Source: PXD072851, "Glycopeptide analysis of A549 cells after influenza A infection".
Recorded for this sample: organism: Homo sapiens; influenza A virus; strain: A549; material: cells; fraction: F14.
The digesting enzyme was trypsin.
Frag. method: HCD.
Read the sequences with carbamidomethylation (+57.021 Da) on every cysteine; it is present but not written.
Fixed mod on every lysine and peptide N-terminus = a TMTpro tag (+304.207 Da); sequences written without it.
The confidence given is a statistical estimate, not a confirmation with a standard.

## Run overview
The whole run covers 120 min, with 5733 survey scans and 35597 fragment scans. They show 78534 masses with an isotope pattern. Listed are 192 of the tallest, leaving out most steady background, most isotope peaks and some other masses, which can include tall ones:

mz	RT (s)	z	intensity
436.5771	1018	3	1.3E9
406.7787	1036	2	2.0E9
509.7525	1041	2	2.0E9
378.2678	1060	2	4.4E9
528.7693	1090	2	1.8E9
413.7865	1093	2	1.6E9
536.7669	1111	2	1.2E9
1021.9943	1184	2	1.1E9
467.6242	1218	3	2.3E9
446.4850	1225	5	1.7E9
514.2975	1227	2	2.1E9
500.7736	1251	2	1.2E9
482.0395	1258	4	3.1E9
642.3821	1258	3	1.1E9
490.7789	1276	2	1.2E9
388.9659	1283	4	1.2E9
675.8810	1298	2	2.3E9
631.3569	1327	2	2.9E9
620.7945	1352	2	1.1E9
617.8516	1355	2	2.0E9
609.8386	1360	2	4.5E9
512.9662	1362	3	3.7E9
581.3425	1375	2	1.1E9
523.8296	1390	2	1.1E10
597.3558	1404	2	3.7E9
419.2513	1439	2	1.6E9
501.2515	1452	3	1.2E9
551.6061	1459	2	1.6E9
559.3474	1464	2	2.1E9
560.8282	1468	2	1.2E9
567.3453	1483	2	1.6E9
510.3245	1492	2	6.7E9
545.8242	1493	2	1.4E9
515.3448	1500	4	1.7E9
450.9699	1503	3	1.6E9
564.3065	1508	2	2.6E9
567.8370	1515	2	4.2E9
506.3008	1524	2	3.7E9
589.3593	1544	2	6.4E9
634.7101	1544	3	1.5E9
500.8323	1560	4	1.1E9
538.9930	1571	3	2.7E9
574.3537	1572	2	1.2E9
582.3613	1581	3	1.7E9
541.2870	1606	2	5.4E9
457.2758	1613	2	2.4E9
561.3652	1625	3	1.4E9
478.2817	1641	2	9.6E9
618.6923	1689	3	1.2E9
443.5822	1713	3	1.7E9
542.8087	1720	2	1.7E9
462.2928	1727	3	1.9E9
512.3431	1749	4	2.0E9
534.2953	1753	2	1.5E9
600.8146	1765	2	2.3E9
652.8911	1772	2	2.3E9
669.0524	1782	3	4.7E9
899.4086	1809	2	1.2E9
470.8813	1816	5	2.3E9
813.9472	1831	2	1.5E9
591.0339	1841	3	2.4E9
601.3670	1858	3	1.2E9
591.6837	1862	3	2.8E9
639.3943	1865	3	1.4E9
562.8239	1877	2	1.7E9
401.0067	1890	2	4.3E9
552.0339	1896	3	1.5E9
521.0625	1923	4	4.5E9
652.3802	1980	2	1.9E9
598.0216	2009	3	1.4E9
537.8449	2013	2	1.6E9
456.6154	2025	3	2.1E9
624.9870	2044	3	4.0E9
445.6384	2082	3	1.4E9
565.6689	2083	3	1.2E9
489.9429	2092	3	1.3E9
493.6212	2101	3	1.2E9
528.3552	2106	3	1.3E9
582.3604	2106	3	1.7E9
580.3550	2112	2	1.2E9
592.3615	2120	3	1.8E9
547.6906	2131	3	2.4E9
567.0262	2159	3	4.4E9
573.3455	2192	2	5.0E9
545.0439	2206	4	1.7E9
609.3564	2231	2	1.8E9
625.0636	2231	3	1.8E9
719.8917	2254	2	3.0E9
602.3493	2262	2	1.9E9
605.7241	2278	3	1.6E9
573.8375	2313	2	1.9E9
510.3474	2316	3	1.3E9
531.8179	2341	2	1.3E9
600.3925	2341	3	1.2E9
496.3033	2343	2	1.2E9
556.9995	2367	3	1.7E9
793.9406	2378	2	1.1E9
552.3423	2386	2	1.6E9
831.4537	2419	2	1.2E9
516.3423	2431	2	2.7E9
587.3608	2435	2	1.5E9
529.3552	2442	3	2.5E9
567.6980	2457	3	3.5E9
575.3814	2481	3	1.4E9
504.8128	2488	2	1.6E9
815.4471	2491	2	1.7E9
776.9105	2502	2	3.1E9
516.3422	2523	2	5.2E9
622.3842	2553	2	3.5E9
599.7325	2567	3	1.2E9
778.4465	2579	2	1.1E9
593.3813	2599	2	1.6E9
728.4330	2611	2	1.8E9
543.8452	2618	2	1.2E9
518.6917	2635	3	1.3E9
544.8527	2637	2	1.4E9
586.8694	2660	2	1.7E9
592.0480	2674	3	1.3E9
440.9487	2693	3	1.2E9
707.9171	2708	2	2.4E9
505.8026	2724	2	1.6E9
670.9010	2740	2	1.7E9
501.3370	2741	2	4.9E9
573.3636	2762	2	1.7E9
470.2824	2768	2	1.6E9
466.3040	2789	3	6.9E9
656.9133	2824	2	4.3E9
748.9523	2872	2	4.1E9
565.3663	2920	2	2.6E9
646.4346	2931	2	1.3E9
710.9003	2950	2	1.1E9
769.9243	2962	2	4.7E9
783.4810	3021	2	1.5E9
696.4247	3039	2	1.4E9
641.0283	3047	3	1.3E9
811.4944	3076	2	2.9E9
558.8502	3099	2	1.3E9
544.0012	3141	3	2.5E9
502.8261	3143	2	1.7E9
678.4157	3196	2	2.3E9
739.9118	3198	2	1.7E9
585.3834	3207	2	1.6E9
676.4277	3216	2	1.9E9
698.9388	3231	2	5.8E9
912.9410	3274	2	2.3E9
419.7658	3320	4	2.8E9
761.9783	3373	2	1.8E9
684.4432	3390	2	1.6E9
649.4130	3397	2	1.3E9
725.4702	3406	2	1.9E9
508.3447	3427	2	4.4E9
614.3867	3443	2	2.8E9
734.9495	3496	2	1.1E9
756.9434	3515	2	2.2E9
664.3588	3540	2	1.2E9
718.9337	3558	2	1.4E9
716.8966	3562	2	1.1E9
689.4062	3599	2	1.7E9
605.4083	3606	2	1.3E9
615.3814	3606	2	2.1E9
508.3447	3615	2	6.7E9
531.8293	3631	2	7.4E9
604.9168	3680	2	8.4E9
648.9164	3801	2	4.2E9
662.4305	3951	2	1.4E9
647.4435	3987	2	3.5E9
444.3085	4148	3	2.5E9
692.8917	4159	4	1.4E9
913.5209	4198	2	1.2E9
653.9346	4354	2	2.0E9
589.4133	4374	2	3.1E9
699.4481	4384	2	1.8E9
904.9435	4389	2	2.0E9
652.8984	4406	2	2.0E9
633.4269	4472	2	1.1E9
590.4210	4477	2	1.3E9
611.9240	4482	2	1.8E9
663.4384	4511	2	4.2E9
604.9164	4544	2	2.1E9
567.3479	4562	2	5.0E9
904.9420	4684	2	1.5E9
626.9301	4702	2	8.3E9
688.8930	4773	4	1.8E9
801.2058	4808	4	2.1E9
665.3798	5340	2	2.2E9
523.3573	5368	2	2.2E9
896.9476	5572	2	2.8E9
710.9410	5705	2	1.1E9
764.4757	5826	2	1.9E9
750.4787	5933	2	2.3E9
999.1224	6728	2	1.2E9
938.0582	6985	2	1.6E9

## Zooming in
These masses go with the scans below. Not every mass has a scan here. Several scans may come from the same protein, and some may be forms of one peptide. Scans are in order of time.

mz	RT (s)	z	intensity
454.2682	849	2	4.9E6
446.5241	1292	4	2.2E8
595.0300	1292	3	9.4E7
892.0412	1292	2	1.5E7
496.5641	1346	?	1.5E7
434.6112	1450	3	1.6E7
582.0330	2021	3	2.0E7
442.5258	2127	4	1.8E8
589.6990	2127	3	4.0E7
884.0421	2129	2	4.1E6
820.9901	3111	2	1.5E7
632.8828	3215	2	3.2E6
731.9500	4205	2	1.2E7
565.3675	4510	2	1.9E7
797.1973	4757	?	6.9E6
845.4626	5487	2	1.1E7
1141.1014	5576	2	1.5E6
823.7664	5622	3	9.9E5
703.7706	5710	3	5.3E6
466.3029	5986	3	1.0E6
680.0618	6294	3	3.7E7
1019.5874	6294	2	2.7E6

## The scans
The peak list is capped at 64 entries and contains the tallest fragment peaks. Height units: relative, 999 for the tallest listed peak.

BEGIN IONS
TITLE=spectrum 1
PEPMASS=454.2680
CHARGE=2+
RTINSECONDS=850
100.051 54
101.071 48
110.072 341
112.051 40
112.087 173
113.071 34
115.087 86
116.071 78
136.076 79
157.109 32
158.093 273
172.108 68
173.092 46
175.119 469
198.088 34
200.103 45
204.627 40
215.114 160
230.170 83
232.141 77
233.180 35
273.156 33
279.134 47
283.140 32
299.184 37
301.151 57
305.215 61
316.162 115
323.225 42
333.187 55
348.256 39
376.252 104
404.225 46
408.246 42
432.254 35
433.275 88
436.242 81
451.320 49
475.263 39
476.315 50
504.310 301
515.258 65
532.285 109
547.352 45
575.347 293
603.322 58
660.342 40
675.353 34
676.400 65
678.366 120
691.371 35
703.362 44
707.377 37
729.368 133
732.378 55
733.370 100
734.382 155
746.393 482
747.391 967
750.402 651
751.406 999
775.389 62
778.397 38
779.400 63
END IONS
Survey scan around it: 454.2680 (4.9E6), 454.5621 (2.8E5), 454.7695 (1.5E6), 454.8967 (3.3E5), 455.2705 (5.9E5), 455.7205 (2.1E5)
Peaks accounted for: y1 (175.119), y2 (232.141), y3 (333.187), y4 (404.225), y5 (475.263), y6 (532.285), b1 (376.252), b2 (433.275), b3 (504.310), b4 (575.347), b5 (676.400), y1-H2O (157.109), y1-NH3 (158.093), y2-NH3 (215.114), y3-NH3 (316.162), y6-NH3 (515.258), a1 (348.256), a3 (476.315), a4 (547.352), internal-GAA (200.103), internal-GAAT (301.151), immonium R-NH3 (112.087), intact tag (305.215)
Putative peptide: AGAATGR
Posterior probability: 99%

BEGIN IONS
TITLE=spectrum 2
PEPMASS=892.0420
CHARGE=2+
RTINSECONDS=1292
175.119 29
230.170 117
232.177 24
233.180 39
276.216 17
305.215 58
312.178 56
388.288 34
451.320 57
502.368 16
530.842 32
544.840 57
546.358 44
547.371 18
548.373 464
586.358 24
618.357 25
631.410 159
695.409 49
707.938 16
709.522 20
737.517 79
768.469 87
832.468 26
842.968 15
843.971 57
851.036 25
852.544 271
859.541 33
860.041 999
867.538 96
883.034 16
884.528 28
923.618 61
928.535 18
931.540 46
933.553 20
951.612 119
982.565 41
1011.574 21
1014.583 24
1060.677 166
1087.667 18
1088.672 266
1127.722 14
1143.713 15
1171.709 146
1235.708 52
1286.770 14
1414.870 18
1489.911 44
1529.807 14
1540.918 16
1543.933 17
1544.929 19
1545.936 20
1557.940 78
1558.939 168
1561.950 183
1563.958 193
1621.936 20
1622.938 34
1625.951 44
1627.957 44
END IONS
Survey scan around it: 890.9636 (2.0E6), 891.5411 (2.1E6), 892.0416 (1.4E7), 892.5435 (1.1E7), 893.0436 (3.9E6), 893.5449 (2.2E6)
Peaks accounted for: y1 (451.320), y2 (548.373), y3 (695.409), y4 (832.468), y5 (931.540), b1 (737.517), b2 (852.544), b3 (951.612), b4 (1088.672), b4^2 (544.840), b5 (1235.708), b5^2 (618.357), y3-CH4SO (631.410), y4-CH4SO (768.469), y5-CH4SO (867.538), y6-CH4SO (982.565), b5-CH4SO (1171.709), a1 (709.522), a3 (923.618), a4 (1060.677), precursor-CH4SO^2 (860.041), precursor-H2O^2 (883.034), intact tag (305.215)
Putative peptide: KDVHM[Oxidation]PK
Posterior probability: 99%

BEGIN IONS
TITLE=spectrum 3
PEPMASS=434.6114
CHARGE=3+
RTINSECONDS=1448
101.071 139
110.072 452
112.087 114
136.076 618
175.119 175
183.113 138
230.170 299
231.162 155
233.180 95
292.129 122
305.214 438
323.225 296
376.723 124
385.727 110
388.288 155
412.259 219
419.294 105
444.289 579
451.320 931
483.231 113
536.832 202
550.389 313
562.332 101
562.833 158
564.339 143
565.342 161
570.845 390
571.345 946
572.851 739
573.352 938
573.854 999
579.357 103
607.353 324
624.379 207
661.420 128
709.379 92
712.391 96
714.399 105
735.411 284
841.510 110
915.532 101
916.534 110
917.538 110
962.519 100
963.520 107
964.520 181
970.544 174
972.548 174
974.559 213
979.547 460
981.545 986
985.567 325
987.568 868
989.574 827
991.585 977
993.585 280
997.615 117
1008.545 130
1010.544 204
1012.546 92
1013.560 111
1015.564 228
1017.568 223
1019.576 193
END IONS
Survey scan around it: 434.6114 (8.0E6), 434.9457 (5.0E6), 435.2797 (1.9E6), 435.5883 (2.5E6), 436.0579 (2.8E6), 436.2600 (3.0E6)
Peaks accounted for: no assignments
Putative peptide: no peptide assigned

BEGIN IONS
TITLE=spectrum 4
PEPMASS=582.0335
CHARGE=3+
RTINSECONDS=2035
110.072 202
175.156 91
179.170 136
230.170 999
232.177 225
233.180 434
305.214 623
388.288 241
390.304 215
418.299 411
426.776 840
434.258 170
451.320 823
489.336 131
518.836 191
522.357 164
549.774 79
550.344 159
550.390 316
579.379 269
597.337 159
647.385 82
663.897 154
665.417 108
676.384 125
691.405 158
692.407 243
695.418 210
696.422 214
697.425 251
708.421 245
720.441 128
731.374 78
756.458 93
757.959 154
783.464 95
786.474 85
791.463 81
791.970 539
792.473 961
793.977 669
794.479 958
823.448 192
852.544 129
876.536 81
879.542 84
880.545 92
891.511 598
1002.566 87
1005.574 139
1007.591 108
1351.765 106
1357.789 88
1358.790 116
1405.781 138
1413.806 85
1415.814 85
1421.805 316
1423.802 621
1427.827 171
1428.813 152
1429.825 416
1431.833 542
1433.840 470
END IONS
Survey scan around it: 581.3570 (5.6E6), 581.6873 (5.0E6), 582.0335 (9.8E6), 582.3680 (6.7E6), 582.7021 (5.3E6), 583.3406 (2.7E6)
Peaks accounted for: y1 (451.320), y2 (522.357), y3 (579.379), y4 (708.421), y5 (823.448), y7^2 (663.897), b1 (418.299), b2 (489.336), b4^2 (518.836), b7^2 (647.385), a1 (390.304), intact tag (305.214)
Putative peptide: IAKDEGAK
Posterior probability: 98%

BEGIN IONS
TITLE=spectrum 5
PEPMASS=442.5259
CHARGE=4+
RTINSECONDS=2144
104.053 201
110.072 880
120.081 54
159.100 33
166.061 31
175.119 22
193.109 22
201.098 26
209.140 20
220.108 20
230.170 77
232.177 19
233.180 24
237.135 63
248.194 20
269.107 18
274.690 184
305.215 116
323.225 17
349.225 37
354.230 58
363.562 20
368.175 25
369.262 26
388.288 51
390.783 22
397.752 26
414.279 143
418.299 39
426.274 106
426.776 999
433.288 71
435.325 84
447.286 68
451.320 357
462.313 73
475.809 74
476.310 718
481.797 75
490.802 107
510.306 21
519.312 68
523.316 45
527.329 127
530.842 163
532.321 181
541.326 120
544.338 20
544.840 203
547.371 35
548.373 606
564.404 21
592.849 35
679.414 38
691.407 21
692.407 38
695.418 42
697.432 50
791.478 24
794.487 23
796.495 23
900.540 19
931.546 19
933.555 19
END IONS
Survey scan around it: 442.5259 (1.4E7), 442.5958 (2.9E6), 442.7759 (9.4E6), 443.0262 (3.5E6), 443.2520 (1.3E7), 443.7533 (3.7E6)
Against scan 2, the neutral mass is about 15.99 Da lighter. The peaks in common include scan 2's b4^2, y1 and y2. Shifted by that mass: scan 2's y3 to 679.414.
Peaks accounted for: y1 (451.320), y2 (548.373), y2^2 (274.690), y3 (679.414), b1^2 (369.262), b2^2 (426.776), b3^2 (476.310), b4^2 (544.840), b4^3 (363.562), internal-VH-CO (209.140), internal-VH (237.135), internal-HM (269.107), internal-VHM (368.175), immonium M (104.053), immonium H (110.072), intact tag (305.215)
Putative peptide: KDVHMPK
Posterior probability: 99%

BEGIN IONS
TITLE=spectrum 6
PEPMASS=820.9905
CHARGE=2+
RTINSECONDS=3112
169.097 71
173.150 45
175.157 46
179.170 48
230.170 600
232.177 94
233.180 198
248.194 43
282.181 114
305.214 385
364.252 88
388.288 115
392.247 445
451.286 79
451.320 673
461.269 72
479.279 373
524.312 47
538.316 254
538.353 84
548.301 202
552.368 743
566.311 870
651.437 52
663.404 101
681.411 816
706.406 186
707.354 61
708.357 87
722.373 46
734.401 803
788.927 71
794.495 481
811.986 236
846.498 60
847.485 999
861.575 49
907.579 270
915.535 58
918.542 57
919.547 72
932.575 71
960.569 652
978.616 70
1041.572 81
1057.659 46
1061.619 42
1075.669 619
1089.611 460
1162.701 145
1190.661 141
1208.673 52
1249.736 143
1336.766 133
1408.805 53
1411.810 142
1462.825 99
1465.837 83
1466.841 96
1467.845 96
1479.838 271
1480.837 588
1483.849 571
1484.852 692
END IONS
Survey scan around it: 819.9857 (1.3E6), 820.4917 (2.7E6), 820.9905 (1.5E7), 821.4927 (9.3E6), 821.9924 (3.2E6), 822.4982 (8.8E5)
Peaks accounted for: y1 (451.320), y2 (552.368), y3 (681.411), y4 (794.495), y5 (907.579), y6 (978.616), y7 (1075.669), y8 (1162.701), y9 (1249.736), b1 (392.247), b2 (479.279), b3 (566.311), b5 (734.401), b6 (847.485), b7 (960.569), b8 (1089.611), b9 (1190.661), y3-H2O (663.404), y7-H2O (1057.659), b2-H2O (461.269), b3-H2O (548.301), a1 (364.252), a2 (451.286), a3 (538.316), a5 (706.406), a7 (932.575), a8 (1061.619), precursor-H2O^2 (811.986), internal-PA (169.097), internal-PAL (282.181), intact tag (305.214)
Putative peptide: SSSPALIETK
Posterior probability: 99%

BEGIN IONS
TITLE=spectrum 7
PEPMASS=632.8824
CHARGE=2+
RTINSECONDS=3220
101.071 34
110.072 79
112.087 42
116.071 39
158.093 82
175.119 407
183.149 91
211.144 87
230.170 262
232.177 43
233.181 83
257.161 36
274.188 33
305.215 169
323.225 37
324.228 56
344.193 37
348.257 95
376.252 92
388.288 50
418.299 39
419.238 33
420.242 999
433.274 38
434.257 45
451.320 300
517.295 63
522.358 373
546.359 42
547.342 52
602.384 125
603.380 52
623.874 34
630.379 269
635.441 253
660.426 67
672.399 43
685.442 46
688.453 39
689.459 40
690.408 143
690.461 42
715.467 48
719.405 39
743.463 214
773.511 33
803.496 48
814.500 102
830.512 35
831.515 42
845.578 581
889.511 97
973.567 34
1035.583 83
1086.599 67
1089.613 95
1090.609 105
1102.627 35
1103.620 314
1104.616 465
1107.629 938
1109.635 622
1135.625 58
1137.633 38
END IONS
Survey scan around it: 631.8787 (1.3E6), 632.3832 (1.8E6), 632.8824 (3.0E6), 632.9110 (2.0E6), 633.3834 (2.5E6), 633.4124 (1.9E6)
Peaks accounted for: y1 (175.119), y2 (274.188), y7 (719.405), y9 (889.511), b1 (376.252), b2 (433.274), b3 (546.359), b4 (603.380), b5 (690.408), b6 (803.496), y1-NH3 (158.093), y2-NH3 (257.161), y3-NH3 (344.193), b5-H2O (672.399), b8-H2O (973.567), a1 (348.257), precursor-H2O^2 (623.874), immonium R-NH3 (112.087), intact tag (305.215)
Putative peptide: AGLGSITSVR
Posterior probability: 90%

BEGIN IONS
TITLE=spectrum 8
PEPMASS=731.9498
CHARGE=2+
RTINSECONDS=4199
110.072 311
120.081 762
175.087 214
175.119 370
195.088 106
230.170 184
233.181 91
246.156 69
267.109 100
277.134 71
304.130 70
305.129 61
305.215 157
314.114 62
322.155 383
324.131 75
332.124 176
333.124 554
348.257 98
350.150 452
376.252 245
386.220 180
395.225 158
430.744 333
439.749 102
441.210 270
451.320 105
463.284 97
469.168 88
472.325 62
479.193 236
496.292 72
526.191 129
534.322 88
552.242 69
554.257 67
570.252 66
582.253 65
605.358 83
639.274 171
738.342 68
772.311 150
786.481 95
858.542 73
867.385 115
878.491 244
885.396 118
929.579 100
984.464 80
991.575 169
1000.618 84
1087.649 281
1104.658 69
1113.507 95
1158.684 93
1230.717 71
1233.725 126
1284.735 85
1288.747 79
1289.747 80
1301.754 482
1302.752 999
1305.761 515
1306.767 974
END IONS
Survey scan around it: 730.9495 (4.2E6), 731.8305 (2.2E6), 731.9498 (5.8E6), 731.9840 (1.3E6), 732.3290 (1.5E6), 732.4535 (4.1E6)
Peaks accounted for: y1 (175.119), y2 (246.156), y4 (472.325), y8 (858.542), y9 (929.579), y10 (1000.618), y11 (1087.649), b1 (376.252), b2 (463.284), b3 (534.322), b4 (605.358), b7 (878.491), b8 (991.575), b9 (1104.658), a1 (348.257), intact tag (305.215)
Putative peptide: ASAATTAILIAR
Posterior probability: 99%

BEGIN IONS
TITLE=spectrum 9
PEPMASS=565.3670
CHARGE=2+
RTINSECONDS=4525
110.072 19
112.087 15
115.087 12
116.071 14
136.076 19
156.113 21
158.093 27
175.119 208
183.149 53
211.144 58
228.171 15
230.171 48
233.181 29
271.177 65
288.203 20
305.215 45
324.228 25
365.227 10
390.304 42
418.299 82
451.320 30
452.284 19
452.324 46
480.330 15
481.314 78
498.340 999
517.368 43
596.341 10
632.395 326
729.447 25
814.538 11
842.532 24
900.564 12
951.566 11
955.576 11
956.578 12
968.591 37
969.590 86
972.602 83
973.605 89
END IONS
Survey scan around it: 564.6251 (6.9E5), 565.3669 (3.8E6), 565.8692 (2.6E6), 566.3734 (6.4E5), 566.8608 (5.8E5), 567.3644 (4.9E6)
Peaks accounted for: y1 (175.119), y2 (288.203), y4 (498.340), b1 (418.299), b2 (517.368), b3 (632.395), b4 (729.447), b5 (842.532), y1-NH3 (158.093), y2-NH3 (271.177), y4-H2O (480.330), y4-NH3 (481.314), y5-NH3 (596.341), a1 (390.304), a5 (814.538), internal-PI-CO (183.149), internal-PI (211.144), internal-PIL (324.228), immonium R-NH3 (112.087), intact tag (305.215)
Putative peptide: LVDPILR
Posterior probability: 75%
Competing matches: LVDPLIR (confidence 20%)
The sequence fits with Ile and with Leu.

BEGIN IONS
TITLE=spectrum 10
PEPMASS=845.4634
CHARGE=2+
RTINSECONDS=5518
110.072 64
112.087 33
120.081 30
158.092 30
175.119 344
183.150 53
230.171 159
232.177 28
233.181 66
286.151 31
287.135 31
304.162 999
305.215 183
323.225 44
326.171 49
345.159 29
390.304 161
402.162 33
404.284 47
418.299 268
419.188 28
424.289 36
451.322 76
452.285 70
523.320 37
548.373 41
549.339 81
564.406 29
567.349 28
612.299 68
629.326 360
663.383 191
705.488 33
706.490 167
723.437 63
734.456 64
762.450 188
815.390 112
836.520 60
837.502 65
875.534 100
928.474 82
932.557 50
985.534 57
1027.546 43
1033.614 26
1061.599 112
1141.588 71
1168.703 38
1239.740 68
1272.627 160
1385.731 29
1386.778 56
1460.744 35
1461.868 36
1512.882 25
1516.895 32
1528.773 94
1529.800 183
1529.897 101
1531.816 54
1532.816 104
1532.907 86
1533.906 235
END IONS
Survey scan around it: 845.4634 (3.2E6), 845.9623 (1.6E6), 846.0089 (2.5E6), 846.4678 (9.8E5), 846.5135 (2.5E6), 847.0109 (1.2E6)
Peaks accounted for: y1 (175.119), y2 (304.162), y3 (419.188), y5 (629.326), y7 (815.390), y8 (928.474), y9 (1027.546), y10 (1141.588), y11 (1272.627), b1 (418.299), b2 (549.339), b3 (663.383), b4 (762.450), b5 (875.534), b6 (932.557), b7 (1061.599), y1-NH3 (158.092), y2-H2O (286.151), y2-NH3 (287.135), y3-NH3 (402.162), y5-NH3 (612.299), a1 (390.304), a4 (734.456), internal-PID (326.171), internal-MNV (345.159), immonium R-NH3 (112.087), intact tag (305.215)
Putative peptide: IMNVIGEPIDER
Posterior probability: 99%
Another precursor seems to contribute: FASFIDKVR/2 at m/z 846.01, with b2 (523.320), y3 (706.490), b6 (985.534), y7 (1168.703), y8 (1239.740), b8 (1516.895)

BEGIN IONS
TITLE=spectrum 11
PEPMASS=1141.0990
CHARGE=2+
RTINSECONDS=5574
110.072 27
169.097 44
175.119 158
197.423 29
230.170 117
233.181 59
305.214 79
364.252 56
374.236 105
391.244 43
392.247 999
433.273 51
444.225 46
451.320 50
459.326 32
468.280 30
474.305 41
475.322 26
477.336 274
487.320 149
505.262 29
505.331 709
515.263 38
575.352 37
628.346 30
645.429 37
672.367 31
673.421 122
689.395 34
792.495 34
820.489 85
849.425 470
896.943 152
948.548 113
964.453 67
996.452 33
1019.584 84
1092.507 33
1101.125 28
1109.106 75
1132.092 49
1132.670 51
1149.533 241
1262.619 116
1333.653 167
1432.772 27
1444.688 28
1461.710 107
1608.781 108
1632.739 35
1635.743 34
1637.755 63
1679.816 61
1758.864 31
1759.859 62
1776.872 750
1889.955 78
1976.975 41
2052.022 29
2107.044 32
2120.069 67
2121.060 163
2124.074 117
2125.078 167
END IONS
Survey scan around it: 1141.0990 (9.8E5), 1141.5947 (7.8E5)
Peaks accounted for: y1 (175.119), y4 (474.305), y5 (575.352), y6 (689.395), y7 (849.425), y8 (964.453), y9 (1092.507), y10 (1149.533), y11 (1262.619), y12 (1333.653), y13 (1461.710), y14 (1608.781), y15 (1679.816), y16 (1776.872), y17 (1889.955), b1 (392.247), b2 (505.331), b4 (673.421), b5 (820.489), b6 (948.548), b7 (1019.584), b8 (1132.670), b11 (1432.772), y6-NH3 (672.367), y13-NH3 (1444.688), y16-H2O (1758.864), y16-NH3 (1759.859), b2-H2O (487.320), a1 (364.252), a2 (477.336), a4 (645.429), a5 (792.495), precursor-H2O^2 (1132.092), internal-PA (169.097), internal-PAFQ (444.225), internal-PAFQA (515.263), internal-PAFQAL (628.346), intact tag (305.214)
Putative peptide: SIPAFQALGQDCNTSLVR
Posterior probability: 99%

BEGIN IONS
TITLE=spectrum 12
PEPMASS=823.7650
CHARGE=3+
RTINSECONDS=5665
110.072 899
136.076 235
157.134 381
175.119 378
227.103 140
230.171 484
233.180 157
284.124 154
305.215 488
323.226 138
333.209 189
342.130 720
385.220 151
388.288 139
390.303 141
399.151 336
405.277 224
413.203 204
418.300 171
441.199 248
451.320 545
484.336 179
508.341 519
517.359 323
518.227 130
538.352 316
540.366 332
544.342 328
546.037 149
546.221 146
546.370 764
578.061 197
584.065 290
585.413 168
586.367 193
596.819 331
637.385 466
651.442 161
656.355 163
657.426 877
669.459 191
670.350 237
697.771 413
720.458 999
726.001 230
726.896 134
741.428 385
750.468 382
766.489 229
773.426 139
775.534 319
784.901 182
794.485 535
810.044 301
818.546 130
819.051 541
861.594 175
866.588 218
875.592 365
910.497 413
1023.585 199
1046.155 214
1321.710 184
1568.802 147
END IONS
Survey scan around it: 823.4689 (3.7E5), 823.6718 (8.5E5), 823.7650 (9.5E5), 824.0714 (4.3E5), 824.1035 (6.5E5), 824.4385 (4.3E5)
Peaks accounted for: no assignments
Putative peptide: unknown

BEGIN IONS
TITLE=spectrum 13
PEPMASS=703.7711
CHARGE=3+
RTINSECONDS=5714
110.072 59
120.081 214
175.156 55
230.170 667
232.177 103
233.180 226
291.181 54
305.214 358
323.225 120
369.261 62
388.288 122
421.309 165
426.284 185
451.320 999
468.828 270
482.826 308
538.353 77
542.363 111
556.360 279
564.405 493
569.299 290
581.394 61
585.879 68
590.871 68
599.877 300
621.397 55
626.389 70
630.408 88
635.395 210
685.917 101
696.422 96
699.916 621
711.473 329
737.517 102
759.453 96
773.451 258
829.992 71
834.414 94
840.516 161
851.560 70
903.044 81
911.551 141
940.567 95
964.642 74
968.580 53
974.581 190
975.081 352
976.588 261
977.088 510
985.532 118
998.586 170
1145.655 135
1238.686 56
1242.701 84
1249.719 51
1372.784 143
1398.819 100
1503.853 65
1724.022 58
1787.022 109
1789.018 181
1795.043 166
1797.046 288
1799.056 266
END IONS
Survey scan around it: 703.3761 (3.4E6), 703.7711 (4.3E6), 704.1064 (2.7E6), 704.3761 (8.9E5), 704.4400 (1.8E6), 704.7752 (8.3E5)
Peaks accounted for: y1 (451.320), y2 (564.405), y3 (711.473), y4 (840.516), y5 (911.551), y6 (998.586), y7 (1145.655), y10 (1372.784), b1 (737.517), b1^2 (369.261), b3 (851.560), b3^2 (426.284), b4 (964.642), b4^2 (482.826), b5^2 (556.360), b6^2 (599.877), b7^2 (635.395), b8 (1398.819), b8^2 (699.916), b9^2 (773.451), b10^2 (829.992), b6-H2O^2 (590.871), b7-H2O^2 (626.389), immonium F (120.081), intact tag (305.214)
Putative peptide: KGGIFSAEFLK
Posterior probability: 99%

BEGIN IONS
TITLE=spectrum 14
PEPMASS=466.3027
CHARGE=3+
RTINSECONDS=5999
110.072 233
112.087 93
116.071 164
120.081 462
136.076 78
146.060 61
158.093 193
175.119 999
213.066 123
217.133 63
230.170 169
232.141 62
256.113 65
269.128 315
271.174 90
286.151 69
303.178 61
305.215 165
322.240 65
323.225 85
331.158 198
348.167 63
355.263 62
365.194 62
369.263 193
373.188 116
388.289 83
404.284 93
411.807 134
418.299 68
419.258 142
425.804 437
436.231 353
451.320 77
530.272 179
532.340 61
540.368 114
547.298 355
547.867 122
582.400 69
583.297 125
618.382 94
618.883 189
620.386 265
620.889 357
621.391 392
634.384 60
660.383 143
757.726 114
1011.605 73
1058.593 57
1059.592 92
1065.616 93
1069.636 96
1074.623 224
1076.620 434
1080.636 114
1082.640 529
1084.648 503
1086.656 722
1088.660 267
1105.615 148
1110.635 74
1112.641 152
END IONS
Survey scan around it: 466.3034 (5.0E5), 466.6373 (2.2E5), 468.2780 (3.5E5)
Peaks accounted for: no assignments
Putative peptide: unassigned

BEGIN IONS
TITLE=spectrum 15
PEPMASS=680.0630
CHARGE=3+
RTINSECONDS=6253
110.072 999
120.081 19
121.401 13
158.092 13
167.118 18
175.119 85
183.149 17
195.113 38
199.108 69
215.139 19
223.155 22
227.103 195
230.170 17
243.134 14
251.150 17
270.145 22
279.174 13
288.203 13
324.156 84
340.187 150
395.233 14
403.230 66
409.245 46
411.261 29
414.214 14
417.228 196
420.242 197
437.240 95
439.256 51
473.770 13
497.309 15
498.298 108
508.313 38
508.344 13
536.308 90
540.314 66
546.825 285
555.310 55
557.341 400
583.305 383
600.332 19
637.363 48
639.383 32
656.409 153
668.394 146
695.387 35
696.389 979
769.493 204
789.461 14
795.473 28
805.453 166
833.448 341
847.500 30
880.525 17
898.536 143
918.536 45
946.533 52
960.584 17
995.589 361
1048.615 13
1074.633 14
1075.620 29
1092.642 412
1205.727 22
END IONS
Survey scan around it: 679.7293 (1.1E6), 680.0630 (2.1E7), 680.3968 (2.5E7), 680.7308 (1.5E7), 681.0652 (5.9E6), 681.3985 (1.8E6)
Peaks accounted for: y1 (175.119), y2 (288.203), y5 (557.341), y5^2 (279.174), y6 (656.409), y7 (769.493), y8 (898.536), y9 (995.589), y9^2 (498.298), y10 (1092.642), y10^2 (546.825), y11 (1205.727), b1 (420.242), b2 (583.305), b3 (696.389), b4 (833.448), b4^2 (417.228), b5 (946.533), b5^2 (473.770), y1-NH3 (158.092), y5-NH3 (540.314), y6-NH3 (639.383), y8-H2O (880.525), y10-H2O (1074.633), y10-NH3 (1075.620), a2 (555.310), a3 (668.394), a4 (805.453), a5 (918.536), internal-PP-CO (167.118), internal-PP (195.113), internal-PE-CO (199.108), internal-TL (215.139), internal-LH-CO (223.155), internal-PE (227.103), internal-EI (243.134), internal-LH (251.150), internal-PAT (270.145), internal-PPE (324.156), internal-PEI (340.187), internal-YLH (414.214), internal-LPPE (437.240), internal-PEIV (439.256), internal-PPEIV (536.308), immonium H (110.072)
Putative peptide: DYLHLPPEIVPATLR
Posterior probability: 99%

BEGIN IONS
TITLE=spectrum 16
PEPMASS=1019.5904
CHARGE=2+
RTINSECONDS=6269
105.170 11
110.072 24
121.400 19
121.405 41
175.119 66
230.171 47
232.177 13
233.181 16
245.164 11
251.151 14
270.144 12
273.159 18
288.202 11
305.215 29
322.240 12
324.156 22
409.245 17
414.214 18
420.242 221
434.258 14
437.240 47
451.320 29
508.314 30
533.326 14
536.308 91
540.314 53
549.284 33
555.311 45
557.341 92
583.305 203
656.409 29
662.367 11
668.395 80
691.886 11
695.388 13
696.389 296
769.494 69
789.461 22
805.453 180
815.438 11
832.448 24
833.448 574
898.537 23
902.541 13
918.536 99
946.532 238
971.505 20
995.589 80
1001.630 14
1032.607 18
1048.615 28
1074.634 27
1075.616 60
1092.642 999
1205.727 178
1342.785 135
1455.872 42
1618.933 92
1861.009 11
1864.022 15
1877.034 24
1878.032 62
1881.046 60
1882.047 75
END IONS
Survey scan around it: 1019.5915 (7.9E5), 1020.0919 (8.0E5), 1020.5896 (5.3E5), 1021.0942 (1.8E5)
Same neutral mass as scan 15, in a different charge state and at about the same time. Recurring here: that scan's y2, y5, y6, y7, y8, y9, y10 and y11.
Peaks accounted for: y1 (175.119), y2 (288.202), y5 (557.341), y6 (656.409), y7 (769.494), y8 (898.537), y9 (995.589), y10 (1092.642), y11 (1205.727), y12 (1342.785), y13 (1455.872), y14 (1618.933), b1 (420.242), b2 (583.305), b3 (696.389), b4 (833.448), b5 (946.532), b9^2 (691.886), y5-NH3 (540.314), y10-H2O (1074.634), y10-NH3 (1075.616), b4-H2O (815.438), a2 (555.311), a3 (668.395), a4 (805.453), a5 (918.536), internal-LH (251.151), internal-PAT (270.144), internal-PPE (324.156), internal-YLH (414.214), internal-LPPE (437.240), internal-PPEIV (536.308), immonium H (110.072), intact tag (305.215)
Putative peptide: DYLHLPPEIVPATLR
Posterior probability: 99%

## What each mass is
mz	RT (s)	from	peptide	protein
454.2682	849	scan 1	AGAATGR	ATP5F1B
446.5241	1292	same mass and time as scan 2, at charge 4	KDVHM[Oxidation]PK	RPS10 (or a close relative)
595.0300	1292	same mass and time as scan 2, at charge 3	KDVHM[Oxidation]PK	RPS10 (or a close relative)
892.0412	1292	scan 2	KDVHM[Oxidation]PK	RPS10 (or a close relative)
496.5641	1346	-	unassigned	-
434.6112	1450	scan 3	unassigned	-
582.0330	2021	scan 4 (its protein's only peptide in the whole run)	IAKDEGAK	SLC25A4 (rests on one peptide)
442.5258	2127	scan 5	KDVHMPK	RPS10 (or a close relative)
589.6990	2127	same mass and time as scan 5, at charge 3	KDVHMPK	RPS10 (or a close relative)
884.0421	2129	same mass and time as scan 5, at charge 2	KDVHMPK	RPS10 (or a close relative)
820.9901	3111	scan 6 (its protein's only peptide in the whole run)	SSSPALIETK	ADCY3 (rests on one peptide)
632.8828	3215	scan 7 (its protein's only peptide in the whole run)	AGLGSITSVR	KDM3A (rests on one peptide)
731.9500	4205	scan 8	ASAATTAILIAR	SERPINE2
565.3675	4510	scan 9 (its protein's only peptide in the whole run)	LVDPILR (I or L uncertain)	SLC15A4 (or a close relative) (rests on one peptide)
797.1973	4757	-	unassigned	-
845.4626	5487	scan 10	IMNVIGEPIDER	ATP5F1B
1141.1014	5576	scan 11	SIPAFQALGQDCNTSLVR	NR2C2
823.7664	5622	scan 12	unassigned	-
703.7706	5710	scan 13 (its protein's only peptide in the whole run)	KGGIFSAEFLK	BNIP3L (or a close relative) (rests on one peptide)
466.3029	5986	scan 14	unassigned	-
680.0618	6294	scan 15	DYLHLPPEIVPATLR	RPS10
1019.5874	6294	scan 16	DYLHLPPEIVPATLR	RPS10

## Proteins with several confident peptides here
- Scans 1 and 10: 2 peptides of ATP synthase F(1) complex subunit beta, mitochondrial (ATP5F1B, P06576). These scans cover residues 56-62 and 144-155 of its 529 residues.
- Scans 2, 5, 15 and 16: 2 peptides of Small ribosomal subunit protein eS10 (RPS10, P46783). These scans cover residues 25-31 and 81-95 of its 165 residues. 1 of the peptides could also come from a close relative.